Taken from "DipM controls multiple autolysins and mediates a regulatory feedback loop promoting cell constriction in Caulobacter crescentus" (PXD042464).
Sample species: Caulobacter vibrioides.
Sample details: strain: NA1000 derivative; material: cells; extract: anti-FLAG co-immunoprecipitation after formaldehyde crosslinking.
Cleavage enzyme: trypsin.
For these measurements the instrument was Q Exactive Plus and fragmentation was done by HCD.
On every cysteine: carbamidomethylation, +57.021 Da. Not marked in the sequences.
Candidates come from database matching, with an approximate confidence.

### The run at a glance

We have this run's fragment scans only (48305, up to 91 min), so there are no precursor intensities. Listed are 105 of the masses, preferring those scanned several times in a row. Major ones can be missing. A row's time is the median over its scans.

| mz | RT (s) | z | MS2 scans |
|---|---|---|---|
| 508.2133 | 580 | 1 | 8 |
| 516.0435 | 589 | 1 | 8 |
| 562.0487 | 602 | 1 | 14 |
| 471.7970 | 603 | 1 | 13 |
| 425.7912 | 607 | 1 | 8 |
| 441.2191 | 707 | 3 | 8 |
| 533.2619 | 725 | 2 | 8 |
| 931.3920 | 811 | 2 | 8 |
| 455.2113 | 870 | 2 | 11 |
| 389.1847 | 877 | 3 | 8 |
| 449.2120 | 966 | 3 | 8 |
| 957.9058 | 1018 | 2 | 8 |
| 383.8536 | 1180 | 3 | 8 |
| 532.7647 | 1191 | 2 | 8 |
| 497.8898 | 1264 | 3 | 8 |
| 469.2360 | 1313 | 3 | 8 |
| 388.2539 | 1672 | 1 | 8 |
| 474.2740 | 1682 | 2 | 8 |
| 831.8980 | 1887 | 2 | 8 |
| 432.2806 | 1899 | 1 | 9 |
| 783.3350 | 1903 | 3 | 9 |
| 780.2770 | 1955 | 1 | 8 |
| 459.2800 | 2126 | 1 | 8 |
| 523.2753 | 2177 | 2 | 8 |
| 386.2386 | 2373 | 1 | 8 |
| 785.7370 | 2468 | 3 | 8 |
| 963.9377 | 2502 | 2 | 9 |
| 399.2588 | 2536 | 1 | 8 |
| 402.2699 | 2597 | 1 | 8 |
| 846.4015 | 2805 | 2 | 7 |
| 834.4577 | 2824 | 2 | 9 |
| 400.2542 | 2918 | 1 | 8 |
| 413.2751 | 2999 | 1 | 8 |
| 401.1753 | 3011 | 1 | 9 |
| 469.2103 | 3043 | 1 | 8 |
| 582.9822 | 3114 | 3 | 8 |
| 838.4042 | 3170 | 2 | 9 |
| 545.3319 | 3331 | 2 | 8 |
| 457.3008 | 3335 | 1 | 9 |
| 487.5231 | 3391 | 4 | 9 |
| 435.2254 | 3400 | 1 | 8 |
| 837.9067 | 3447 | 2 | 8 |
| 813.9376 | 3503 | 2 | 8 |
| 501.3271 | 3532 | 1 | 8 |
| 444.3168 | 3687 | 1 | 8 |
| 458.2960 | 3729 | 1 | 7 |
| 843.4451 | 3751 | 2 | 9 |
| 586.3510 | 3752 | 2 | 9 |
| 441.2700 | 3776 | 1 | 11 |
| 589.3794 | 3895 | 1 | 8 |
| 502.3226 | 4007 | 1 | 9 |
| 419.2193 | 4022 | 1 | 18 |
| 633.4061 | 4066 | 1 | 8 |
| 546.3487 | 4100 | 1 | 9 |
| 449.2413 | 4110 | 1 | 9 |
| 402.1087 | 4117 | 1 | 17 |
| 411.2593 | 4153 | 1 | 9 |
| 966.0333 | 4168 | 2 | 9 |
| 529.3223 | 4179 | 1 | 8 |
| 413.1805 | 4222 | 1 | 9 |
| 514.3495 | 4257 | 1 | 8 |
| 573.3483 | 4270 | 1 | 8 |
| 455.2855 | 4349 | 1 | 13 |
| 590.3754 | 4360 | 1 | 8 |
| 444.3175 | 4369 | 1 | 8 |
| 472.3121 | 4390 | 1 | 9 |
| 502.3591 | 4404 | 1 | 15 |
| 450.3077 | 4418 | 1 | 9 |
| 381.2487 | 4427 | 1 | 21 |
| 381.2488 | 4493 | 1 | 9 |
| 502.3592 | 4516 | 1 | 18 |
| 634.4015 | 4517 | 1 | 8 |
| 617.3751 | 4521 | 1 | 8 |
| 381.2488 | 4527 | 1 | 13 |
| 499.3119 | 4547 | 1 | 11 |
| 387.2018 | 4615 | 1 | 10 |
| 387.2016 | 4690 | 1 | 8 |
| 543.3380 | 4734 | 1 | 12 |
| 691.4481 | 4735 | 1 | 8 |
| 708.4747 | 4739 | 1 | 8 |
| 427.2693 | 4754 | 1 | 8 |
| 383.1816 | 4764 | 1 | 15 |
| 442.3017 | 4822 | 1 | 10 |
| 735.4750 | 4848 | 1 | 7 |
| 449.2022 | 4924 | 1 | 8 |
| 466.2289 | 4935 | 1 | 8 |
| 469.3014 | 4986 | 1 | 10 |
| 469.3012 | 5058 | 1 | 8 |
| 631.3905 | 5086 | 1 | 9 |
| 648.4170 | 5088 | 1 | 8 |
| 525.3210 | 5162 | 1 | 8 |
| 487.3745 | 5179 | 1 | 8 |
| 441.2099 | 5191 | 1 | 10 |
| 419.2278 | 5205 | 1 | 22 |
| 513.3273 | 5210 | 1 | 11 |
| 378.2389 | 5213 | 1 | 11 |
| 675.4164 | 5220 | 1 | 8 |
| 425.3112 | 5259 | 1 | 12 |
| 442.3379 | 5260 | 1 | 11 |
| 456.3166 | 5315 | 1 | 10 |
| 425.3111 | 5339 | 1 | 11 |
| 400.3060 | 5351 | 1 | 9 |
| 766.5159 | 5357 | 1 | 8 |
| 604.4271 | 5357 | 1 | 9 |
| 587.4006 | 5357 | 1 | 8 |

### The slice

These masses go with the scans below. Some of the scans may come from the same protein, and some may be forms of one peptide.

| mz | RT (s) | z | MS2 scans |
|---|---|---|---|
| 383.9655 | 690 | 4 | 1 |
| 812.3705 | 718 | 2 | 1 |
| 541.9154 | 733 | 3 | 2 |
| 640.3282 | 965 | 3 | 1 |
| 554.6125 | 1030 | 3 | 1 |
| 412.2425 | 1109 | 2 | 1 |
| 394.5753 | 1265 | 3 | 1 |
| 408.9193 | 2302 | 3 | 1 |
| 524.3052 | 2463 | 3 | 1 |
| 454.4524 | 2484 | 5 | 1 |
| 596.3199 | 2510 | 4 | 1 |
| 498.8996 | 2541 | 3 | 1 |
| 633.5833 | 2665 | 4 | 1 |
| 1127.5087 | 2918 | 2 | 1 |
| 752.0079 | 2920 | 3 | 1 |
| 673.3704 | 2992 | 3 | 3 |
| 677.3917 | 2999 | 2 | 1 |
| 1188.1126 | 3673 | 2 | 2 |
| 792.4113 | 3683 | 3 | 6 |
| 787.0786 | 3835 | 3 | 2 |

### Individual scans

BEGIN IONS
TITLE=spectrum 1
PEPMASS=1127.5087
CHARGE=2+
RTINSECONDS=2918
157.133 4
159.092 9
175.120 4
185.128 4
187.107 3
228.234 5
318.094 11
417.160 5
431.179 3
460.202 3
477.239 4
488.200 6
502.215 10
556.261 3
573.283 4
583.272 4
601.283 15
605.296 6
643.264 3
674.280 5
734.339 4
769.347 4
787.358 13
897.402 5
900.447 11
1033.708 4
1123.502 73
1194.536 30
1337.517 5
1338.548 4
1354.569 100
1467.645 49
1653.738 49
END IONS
Sequence: ALSDDVWICAPEYEQSGASR
Assignment confidence: near certain, 99%
Protein: 5'-nucleotidase SurE (surE, B8GX52)
Peak assignments: 157.133 [a2], 159.092 [imm(W)], 175.120 [y1], 185.128 [b2], 318.094 [SDD internal], 417.160 [SDDV internal], 431.179 [LSDD internal], 460.202 [WIC internal], 477.239 [y5], 502.215 [b5], 573.283 [a6], 583.272 [b6-H2O], 601.283 [b6], 605.296 [y6], 734.339 [y7], 769.347 [b7-H2O], 787.358 [b7], 897.402 [y8], 900.447 [b8], 1123.502 [y10], 1194.536 [y11], 1337.517 [y12-NH3], 1354.569 [y12], 1467.645 [y13], 1653.738 [y14]

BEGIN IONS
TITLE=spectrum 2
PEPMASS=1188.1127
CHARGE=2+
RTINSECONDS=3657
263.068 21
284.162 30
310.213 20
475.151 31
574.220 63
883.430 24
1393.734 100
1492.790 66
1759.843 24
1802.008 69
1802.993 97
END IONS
Sequence: M(+15.99)DPDVPLVVPEVNPEAVNSIPK
Assignment confidence: toss-up, 60%
Protein: Aspartate-semialdehyde dehydrogenase (asd, A0A0H3C356), if the peptide is right
Peak assignments: 263.068 [b2], 310.213 [VPL internal], 475.151 [b4], 574.220 [b5], 883.430 [b8], 1393.734 [y13], 1492.790 [y14], 1802.008 [y17]

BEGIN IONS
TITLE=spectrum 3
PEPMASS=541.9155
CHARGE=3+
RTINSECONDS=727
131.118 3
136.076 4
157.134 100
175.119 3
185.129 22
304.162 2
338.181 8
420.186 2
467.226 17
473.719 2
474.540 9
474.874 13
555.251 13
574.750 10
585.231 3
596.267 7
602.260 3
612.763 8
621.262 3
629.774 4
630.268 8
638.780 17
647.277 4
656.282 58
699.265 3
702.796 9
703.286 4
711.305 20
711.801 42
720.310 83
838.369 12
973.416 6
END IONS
Sequence: ALQSDRDGGQEERY
Assignment confidence: near certain, 99%
Protein: DNA-directed RNA polymerase subunit omega (rpoZ, B8H618)
Peak assignments: 136.076 [imm(Y)], 157.134 [a2], 185.129 [b2], 338.181 [y2], 467.226 [y3], 555.251 [y9++], 596.267 [y4], 612.763 [y10++], 647.277 [y11-H2O++], 656.282 [y11++], 711.305 [y12-H2O++], 711.801 [y12-NH3++], 720.310 [y12++], 838.369 [y7]

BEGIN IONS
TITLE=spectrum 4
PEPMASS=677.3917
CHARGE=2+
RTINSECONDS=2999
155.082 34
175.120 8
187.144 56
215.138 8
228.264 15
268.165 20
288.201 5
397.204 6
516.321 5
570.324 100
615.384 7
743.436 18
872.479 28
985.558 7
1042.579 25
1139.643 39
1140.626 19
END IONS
Sequence: TIPGLEQVEVIR
Assignment confidence: near certain, 99%
Protein: tRNA uridine 5-carboxymethylaminomethyl modification enzyme MnmG (mnmG, B8GW33)
Peak assignments: 155.082 [PG internal], 175.120 [y1], 187.144 [a2], 215.138 [b2], 268.165 [IPG internal], 288.201 [y2], 397.204 [PGLE internal], 516.321 [y4], 570.324 [y10++], 615.384 [y5], 743.436 [y6], 872.479 [y7], 985.558 [y8], 1042.579 [y9], 1139.643 [y10]

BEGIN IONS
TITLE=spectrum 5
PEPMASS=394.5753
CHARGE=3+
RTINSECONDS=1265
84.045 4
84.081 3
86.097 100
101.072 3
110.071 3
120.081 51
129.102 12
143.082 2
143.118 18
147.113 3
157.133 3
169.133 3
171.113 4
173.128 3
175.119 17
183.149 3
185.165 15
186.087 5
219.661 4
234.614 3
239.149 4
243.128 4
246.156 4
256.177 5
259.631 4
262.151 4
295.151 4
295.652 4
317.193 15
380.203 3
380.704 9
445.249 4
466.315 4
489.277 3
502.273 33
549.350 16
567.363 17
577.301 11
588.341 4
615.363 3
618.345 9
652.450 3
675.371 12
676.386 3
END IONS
Sequence: VRPLTLGQAAR
Assignment confidence: near certain, 99%
Protein: tRNA uridine 5-carboxymethylaminomethyl modification enzyme MnmG (mnmG, B8GW33)
Peak assignments: 84.045 [imm(Q-NH3)], 86.097 [imm(L/I)], 101.072 [imm(Q)], 120.081 [b2-NH3++], 143.082 [AA internal], 143.118 [LG-CO internal], 171.113 [LG internal], 175.119 [y1], 186.087 [GQ internal], 239.149 [b2-NH3], 243.128 [y5-NH3++], 246.156 [y2], 256.177 [b2], 317.193 [y3], 445.249 [y4], 466.315 [b4], 502.273 [y5], 549.350 [b5-H2O], 567.363 [b5], 615.363 [y6]

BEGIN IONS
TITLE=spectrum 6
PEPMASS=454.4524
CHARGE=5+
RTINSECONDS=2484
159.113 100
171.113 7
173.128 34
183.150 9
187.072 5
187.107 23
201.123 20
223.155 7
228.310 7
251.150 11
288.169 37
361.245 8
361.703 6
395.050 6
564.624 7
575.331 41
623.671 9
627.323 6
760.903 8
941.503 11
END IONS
Sequence: ISVTPLHIDLTHNETVHTLK
Assignment confidence: toss-up, 60%
Protein: 5'-nucleotidase SurE (surE, B8GX52), if the peptide is right
Peak assignments: 173.128 [a2], 201.123 [b2], 361.245 [y3], 760.903 [y13++], 941.503 [y8]

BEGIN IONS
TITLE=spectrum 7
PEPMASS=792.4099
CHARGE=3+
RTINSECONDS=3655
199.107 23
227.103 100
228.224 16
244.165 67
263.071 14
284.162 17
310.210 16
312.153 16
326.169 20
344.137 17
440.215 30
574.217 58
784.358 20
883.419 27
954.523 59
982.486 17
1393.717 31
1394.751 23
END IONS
Sequence: M(+15.99)DPDVPLVVPEVNPEAVNSIPK
Assignment confidence: very likely, 90%
Protein: Aspartate-semialdehyde dehydrogenase (asd, A0A0H3C356)
Peak assignments: 199.107 [PE-CO internal], 227.103 [PE internal], 244.165 [y2], 263.071 [b2], 310.210 [VPL internal], 312.153 [PDV internal], 326.169 [VPE internal], 440.215 [PEVN internal], 574.217 [b5], 784.358 [b7], 883.419 [b8], 954.523 [y9], 982.486 [b9], 1393.717 [y13]

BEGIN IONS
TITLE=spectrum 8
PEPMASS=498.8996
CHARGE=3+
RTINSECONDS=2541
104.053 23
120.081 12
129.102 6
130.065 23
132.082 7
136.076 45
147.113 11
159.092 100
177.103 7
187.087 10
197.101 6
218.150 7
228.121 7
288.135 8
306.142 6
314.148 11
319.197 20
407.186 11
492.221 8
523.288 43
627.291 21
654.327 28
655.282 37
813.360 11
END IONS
Sequence: GRDYYWMGFTAK
Assignment confidence: near certain, 99%
Protein: 5'-nucleotidase SurE (surE, B8GX52)
Peak assignments: 104.053 [imm(M)], 120.081 [imm(F)], 129.102 [y1-H2O], 136.076 [imm(Y)], 147.113 [y1], 159.092 [imm(W)], 197.101 [b2-NH3], 218.150 [y2], 288.135 [GFT-H2O internal], 306.142 [GFT internal], 319.197 [y3], 492.221 [b4], 523.288 [y5], 627.291 [a5], 654.327 [y6], 655.282 [b5]

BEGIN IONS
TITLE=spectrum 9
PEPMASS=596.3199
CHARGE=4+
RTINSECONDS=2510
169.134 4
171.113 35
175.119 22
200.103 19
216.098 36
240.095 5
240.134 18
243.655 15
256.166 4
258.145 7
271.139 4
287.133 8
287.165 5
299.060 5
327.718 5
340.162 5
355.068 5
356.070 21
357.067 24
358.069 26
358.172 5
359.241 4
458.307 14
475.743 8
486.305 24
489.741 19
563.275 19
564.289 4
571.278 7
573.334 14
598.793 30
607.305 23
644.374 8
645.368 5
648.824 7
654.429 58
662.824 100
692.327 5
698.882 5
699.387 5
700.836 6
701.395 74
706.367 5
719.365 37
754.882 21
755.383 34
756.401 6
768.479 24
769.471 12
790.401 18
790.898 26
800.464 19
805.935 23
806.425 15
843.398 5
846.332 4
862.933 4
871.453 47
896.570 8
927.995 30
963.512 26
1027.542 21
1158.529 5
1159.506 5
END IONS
Sequence: GISAGAALMVDRDNDKNPVVALR
Assignment confidence: near certain, 99%
Protein: DNA-directed RNA polymerase subunit omega (rpoZ, B8H618)
Peak assignments: 171.113 [b2], 175.119 [y1], 200.103 [AGA internal], 216.098 [SAG internal], 240.134 [b3-H2O], 256.166 [AAL internal], 258.145 [b3], 271.139 [AGAA internal], 287.133 [SAGA internal], 327.718 [y6++], 358.172 [NDK internal], 359.241 [y3], 458.307 [y4], 654.429 [y6], 698.882 [y12++], 699.387 [y12++ isotope], 756.401 [y13++], 768.479 [y7], 805.935 [y14++], 862.933 [y15-NH3++], 896.570 [y8], 927.995 [y16++], 963.512 [y17++], 1027.542 [y19++]
Probable co-eluting peptide: LRDADAAAGHFAQIAAVGASPITR, charge 4, m/z 595.57; its peaks: 486.305 [y4], 573.334 [y5], 644.374 [y6], 701.395 [y7], 800.464 [y8]

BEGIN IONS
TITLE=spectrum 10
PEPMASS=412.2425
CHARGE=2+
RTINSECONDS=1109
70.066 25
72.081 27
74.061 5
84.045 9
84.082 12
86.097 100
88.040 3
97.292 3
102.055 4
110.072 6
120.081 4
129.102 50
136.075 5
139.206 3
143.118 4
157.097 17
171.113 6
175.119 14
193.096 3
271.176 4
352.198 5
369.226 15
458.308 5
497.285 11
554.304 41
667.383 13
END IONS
Sequence: GVLGGAPPR
Assignment confidence: near certain, 99%
Protein: 5'-nucleotidase SurE (surE, B8GX52)
Peak assignments: 70.066 [imm(P)], 72.081 [imm(V)], 86.097 [imm(L/I)], 129.102 [a2], 143.118 [LG-CO internal], 157.097 [b2], 171.113 [LG internal], 175.119 [y1], 352.198 [y3-NH3], 369.226 [y3], 497.285 [y5], 554.304 [y6], 667.383 [y7]

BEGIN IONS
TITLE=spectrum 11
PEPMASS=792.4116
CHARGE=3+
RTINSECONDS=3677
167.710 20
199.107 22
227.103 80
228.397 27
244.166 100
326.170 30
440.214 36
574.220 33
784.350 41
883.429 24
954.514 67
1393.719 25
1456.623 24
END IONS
Same precursor as scan 7 and at about the same time. Recurring here: that scan's b5, b7, b8, y2, y9 and y13.
Sequence: M(+15.99)DPDVPLVVPEVNPEAVNSIPK
Assignment confidence: very likely, 90%
Protein: Aspartate-semialdehyde dehydrogenase (asd, A0A0H3C356)
Peak assignments: 199.107 [PE-CO internal], 227.103 [PE internal], 244.166 [y2], 326.170 [VPE internal], 440.214 [PEVN internal], 574.220 [b5], 784.350 [b7], 883.429 [b8], 954.514 [y9], 1393.719 [y13]

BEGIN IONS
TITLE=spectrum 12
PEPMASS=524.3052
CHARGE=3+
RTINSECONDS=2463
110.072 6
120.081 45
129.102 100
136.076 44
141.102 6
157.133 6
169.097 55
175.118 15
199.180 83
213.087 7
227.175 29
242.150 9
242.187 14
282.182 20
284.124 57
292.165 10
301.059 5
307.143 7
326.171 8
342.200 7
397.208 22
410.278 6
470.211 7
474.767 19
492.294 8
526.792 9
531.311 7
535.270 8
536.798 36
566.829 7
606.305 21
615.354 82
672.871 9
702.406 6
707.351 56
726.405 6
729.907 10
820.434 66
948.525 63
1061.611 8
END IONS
Sequence: ILDPAIKLTATCVR
Assignment confidence: near certain, 99%
Protein: Aspartate-semialdehyde dehydrogenase (asd, A0A0H3C356)
Peak assignments: 141.102 [PA-CO internal], 169.097 [PA internal], 175.118 [y1], 199.180 [a2], 213.087 [DP internal], 227.175 [b2], 242.187 [IK internal], 282.182 [PAI internal], 284.124 [DPA internal], 326.171 [LDP internal], 342.200 [b3], 397.208 [LDPA internal], 410.278 [PAIK internal], 474.767 [y8++], 531.311 [y9++], 535.270 [y4], 566.829 [y10++], 606.305 [y5], 615.354 [y11++], 672.871 [y12++], 707.351 [y6], 820.434 [y7], 948.525 [y8], 1061.611 [y9]

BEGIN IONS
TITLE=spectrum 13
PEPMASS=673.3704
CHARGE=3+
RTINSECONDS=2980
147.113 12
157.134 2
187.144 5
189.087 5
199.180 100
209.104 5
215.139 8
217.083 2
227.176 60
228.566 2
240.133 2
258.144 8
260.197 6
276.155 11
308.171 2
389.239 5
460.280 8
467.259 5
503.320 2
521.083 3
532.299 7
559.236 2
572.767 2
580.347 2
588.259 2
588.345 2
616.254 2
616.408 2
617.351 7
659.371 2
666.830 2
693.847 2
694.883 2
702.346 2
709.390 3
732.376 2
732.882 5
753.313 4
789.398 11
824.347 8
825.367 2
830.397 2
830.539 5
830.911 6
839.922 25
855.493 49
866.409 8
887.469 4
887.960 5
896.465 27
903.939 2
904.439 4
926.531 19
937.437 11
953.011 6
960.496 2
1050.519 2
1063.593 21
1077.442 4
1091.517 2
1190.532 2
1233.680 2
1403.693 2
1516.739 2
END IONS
Sequence: ILLTNDDGIHAPGLQALEK
Assignment confidence: near certain, 99%
Protein: 5'-nucleotidase SurE (surE, B8GX52)
Peak assignments: 147.113 [y1], 187.144 [LT-CO internal], 199.180 [a2], 209.104 [HA internal], 215.139 [LT internal], 227.176 [b2], 258.144 [y2-H2O], 276.155 [y2], 308.171 [GIH internal], 389.239 [y3], 460.280 [y4], 467.259 [PGLQA internal], 532.299 [y10++], 580.347 [PGLQAL internal], 617.351 [y12++], 732.376 [y14++], 789.398 [y15++], 830.911 [y16-H2O++], 839.922 [y16++], 855.493 [y8], 887.469 [y17-H2O++], 887.960 [y17-NH3++], 896.465 [y17++], 926.531 [y9], 953.011 [y18++], 1063.593 [y10]

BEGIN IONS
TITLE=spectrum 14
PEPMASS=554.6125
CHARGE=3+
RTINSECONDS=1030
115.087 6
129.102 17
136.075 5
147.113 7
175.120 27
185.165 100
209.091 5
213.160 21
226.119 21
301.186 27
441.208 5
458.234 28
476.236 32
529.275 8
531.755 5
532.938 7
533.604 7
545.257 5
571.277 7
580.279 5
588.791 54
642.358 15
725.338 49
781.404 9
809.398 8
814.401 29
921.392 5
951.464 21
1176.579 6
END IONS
Sequence: VISGEPQHGDLAPADR
Assignment confidence: near certain, 99%
Protein: Holliday junction branch migration complex subunit RuvB (ruvB, B8H454)
Peak assignments: 175.120 [y1], 185.165 [a2], 213.160 [b2], 226.119 [PQ internal], 441.208 [y4-NH3], 458.234 [y4], 476.236 [y9++], 529.275 [y5], 531.755 [y10-NH3++], 580.279 [y11-NH3++], 588.791 [y11++], 642.358 [y6], 725.338 [y14++], 814.401 [y8], 951.464 [y9], 1176.579 [y11]

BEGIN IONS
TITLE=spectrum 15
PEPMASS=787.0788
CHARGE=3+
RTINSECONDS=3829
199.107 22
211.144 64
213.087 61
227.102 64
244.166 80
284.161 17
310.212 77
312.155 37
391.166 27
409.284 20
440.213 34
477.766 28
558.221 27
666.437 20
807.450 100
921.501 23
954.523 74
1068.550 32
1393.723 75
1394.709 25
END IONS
Against scan 7, this peptide measures about 15.99 Da lighter. The peaks in common include that scan's y2, y9 and y13. Shifted by that mass: scan 7's b5 to 558.221.
Sequence: MDPDVPLVVPEVNPEAVNSIPK
Assignment confidence: toss-up, 60%
Protein: Aspartate-semialdehyde dehydrogenase (asd, A0A0H3C356), if the peptide is right
Peak assignments: 244.166 [y2], 310.212 [VPL internal], 312.155 [PDV internal], 440.213 [PEVN internal], 477.766 [y9++], 558.221 [b5], 954.523 [y9], 1068.550 [y10], 1393.723 [y13]

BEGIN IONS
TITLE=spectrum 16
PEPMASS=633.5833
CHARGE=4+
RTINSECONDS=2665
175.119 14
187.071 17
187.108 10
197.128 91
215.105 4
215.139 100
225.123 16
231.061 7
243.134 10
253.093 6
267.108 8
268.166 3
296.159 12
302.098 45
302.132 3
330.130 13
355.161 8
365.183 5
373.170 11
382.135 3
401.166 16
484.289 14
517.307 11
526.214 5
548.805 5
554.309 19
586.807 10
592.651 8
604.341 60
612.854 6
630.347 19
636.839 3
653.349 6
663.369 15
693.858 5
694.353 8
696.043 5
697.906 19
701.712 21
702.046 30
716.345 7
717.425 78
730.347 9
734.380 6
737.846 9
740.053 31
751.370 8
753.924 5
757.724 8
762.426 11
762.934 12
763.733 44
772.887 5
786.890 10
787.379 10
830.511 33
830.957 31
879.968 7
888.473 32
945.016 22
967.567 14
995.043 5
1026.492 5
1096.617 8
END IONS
Sequence: EIADDVIDHEGLKEHLISTLQR
Assignment confidence: near certain, 99%
Protein: DNA-directed RNA polymerase subunit omega (rpoZ, B8H618)
Peak assignments: 175.119 [y1], 187.071 [AD internal], 215.139 [a2], 225.123 [b2-H2O], 231.061 [DD internal], 243.134 [b2], 253.093 [DH internal], 267.108 [HE internal], 296.159 [b3-H2O], 302.098 [ADD internal], 330.130 [DDV internal], 382.135 [DHE internal], 401.166 [ADDV internal], 484.289 [y8++], 517.307 [y4], 526.214 [b5-H2O], 548.805 [y9++], 554.309 [y14+++], 592.651 [y15+++], 604.341 [y5], 612.854 [y10++], 630.347 [y16+++], 663.369 [y17+++], 697.906 [y12++], 701.712 [y18+++], 702.046 [y18+++ isotope], 717.425 [y6], 740.053 [y19+++], 753.924 [y13-NH3++], 762.426 [y13++], 762.934 [y13++ isotope], 763.733 [y20+++], 830.511 [y7], 830.957 [y14++], 879.968 [y15-NH3++], 888.473 [y15++], 945.016 [y16++], 967.567 [y8], 1096.617 [y9]

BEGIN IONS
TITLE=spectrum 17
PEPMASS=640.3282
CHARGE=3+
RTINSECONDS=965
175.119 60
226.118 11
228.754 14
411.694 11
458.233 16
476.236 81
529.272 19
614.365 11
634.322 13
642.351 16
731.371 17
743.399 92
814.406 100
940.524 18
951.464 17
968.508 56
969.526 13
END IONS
Compared with scan 14, the neutral mass is about 257.15 Da heavier. Shared peaks include scan 14's y1, y4, y5, y6, y8, y9 and y9++.
Sequence: TRVISGEPQHGDLAPADR
Assignment confidence: very likely, 90%
Protein: Holliday junction branch migration complex subunit RuvB (ruvB, B8H454)
Peak assignments: 175.119 [y1], 226.118 [PQ internal], 458.233 [y4], 476.236 [y9++], 529.272 [y5], 614.365 [b6], 634.322 [p-H2O+++], 642.351 [y6], 731.371 [b14++], 743.399 [b7], 814.406 [y8], 940.524 [a9], 951.464 [y9], 968.508 [b9]

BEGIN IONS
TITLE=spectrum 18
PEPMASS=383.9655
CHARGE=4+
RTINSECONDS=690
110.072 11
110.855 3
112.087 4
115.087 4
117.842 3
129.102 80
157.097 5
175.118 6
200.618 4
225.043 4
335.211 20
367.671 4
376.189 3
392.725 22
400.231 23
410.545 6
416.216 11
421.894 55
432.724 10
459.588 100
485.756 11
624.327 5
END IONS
Sequence: GVIHRGEDRIPAGR
Assignment confidence: near certain, 99%
Protein: tRNA uridine 5-carboxymethylaminomethyl modification enzyme MnmG (mnmG, B8GW33)
Peak assignments: 110.072 [imm(H)], 112.087 [imm(R-NH3)], 129.102 [a2], 157.097 [b2], 175.118 [y1], 200.618 [y4++], 335.211 [y6++], 392.725 [y7++], 400.231 [y4], 421.894 [y11+++], 432.724 [b8++], 459.588 [y12+++], 485.756 [y9++]

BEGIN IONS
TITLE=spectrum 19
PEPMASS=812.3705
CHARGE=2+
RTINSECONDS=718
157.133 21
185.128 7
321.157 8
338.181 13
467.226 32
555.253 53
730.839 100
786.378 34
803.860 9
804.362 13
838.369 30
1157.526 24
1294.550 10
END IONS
Same neutral mass as scan 3, at another charge and at about the same time. Shared peaks include scan 3's b2, y2, y3, y7 and y9++.
Sequence: ALQSDRDGGQEERY
Assignment confidence: very likely, 90%
Protein: DNA-directed RNA polymerase subunit omega (rpoZ, B8H618)
Peak assignments: 157.133 [a2], 185.128 [b2], 321.157 [y2-NH3], 338.181 [y2], 467.226 [y3], 555.253 [y9++], 786.378 [b7], 803.860 [p-NH3++], 804.362 [p-NH3++ isotope], 838.369 [y7], 1157.526 [b11], 1294.550 [y11-NH3]

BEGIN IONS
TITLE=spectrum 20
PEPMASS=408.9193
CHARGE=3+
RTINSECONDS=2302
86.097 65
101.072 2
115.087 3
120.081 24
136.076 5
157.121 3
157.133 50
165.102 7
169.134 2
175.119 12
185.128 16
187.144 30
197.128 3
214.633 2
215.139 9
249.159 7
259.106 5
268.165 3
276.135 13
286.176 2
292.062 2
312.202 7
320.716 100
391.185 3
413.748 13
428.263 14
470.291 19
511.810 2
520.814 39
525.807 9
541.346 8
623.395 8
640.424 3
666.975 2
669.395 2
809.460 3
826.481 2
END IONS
Sequence: ALTLADPIRVR
Assignment confidence: near certain, 98%
Protein: 5'-nucleotidase SurE (surE, B8GX52)
Peak assignments: 86.097 [imm(L/I)], 157.133 [a2], 175.119 [y1], 185.128 [b2], 187.144 [LT-CO internal], 197.128 [LT-H2O internal], 215.139 [LT internal], 268.165 [b3-H2O], 286.176 [b3], 312.202 [y5-NH3++], 320.716 [y5++], 413.748 [y7++], 511.810 [y9-H2O++], 520.814 [y9++], 623.395 [y5-NH3], 640.424 [y5], 809.460 [y7-NH3], 826.481 [y7]

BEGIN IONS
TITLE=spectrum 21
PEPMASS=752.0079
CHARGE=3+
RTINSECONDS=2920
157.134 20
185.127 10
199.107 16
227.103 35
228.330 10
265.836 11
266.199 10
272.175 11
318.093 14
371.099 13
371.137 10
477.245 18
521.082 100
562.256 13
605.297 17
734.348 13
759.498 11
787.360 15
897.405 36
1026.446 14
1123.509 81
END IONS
The same neutral mass as scan 1, in a different charge state and at about the same time. Shared peaks include that scan's b2, b7, y5, y6, y7, y8 and y10.
Sequence: ALSDDVWICAPEYEQSGASR
Assignment confidence: very likely, 90%
Protein: 5'-nucleotidase SurE (surE, B8GX52)
Peak assignments: 157.134 [a2], 185.127 [b2], 199.107 [PE-CO internal], 227.103 [PE internal], 318.093 [SDD internal], 477.245 [y5], 562.256 [y10++], 605.297 [y6], 734.348 [y7], 787.360 [b7], 897.405 [y8], 1026.446 [y9], 1123.509 [y10]

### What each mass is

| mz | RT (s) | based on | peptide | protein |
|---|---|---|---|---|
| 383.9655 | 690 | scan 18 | GVIHRGEDRIPAGR | mnmG |
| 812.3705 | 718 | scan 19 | ALQSDRDGGQEERY | rpoZ |
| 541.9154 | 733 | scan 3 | ALQSDRDGGQEERY | rpoZ |
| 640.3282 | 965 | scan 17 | TRVISGEPQHGDLAPADR | ruvB |
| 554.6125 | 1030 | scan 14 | VISGEPQHGDLAPADR | ruvB |
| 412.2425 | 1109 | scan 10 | GVLGGAPPR | surE |
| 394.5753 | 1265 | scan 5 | VRPLTLGQAAR | mnmG |
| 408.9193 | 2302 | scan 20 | ALTLADPIRVR | surE |
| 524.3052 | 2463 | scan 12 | ILDPAIKLTATCVR | asd |
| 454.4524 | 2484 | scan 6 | ISVTPLHIDLTHNETVHTLK (uncertain) | surE, if the peptide is right |
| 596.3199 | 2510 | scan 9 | GISAGAALMVDRDNDKNPVVALR | rpoZ |
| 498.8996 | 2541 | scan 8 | GRDYYWMGFTAK | surE |
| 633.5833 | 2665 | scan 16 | EIADDVIDHEGLKEHLISTLQR | rpoZ |
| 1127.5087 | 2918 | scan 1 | ALSDDVWICAPEYEQSGASR | surE |
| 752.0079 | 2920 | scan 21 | ALSDDVWICAPEYEQSGASR | surE |
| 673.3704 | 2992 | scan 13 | ILLTNDDGIHAPGLQALEK | surE |
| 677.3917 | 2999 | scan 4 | TIPGLEQVEVIR | mnmG |
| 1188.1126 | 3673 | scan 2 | M(+15.99)DPDVPLVVPEVNPEAVNSIPK (uncertain) | asd, if the peptide is right |
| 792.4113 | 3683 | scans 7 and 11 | M(+15.99)DPDVPLVVPEVNPEAVNSIPK | asd |
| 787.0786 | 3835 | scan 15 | MDPDVPLVVPEVNPEAVNSIPK (uncertain) | asd, if the peptide is right |

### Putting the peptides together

- Scans 1, 8, 10, 13, 20 and 21: 5 peptides of 5'-nucleotidase SurE (surE, B8GX52). These scans cover residues 3-21, 25-55, 202-213 and 251-259 of its 263 residues. Scan 6 may belong here too.
- Scans 3, 9, 16 and 19: 3 peptides of DNA-directed RNA polymerase subunit omega (rpoZ, B8H618). These scans cover residues 29-73 and 106-119 of its 119 residues.
- Scans 4, 5 and 18: 3 peptides of tRNA uridine 5-carboxymethylaminomethyl modification enzyme MnmG (mnmG, B8GW33). These scans cover residues 159-172, 324-335 and 586-596 of its 618 residues.
- Scans 7, 11 and 12: 2 peptides of Aspartate-semialdehyde dehydrogenase (asd, A0A0H3C356). These scans cover residues 100-121 and 221-234 of its 342 residues. Scans 2 and 15 may belong here too.
- Scans 14 and 17: 2 peptides of Holliday junction branch migration complex subunit RuvB (ruvB, B8H454). These scans cover residues 2-19 of its 346 residues.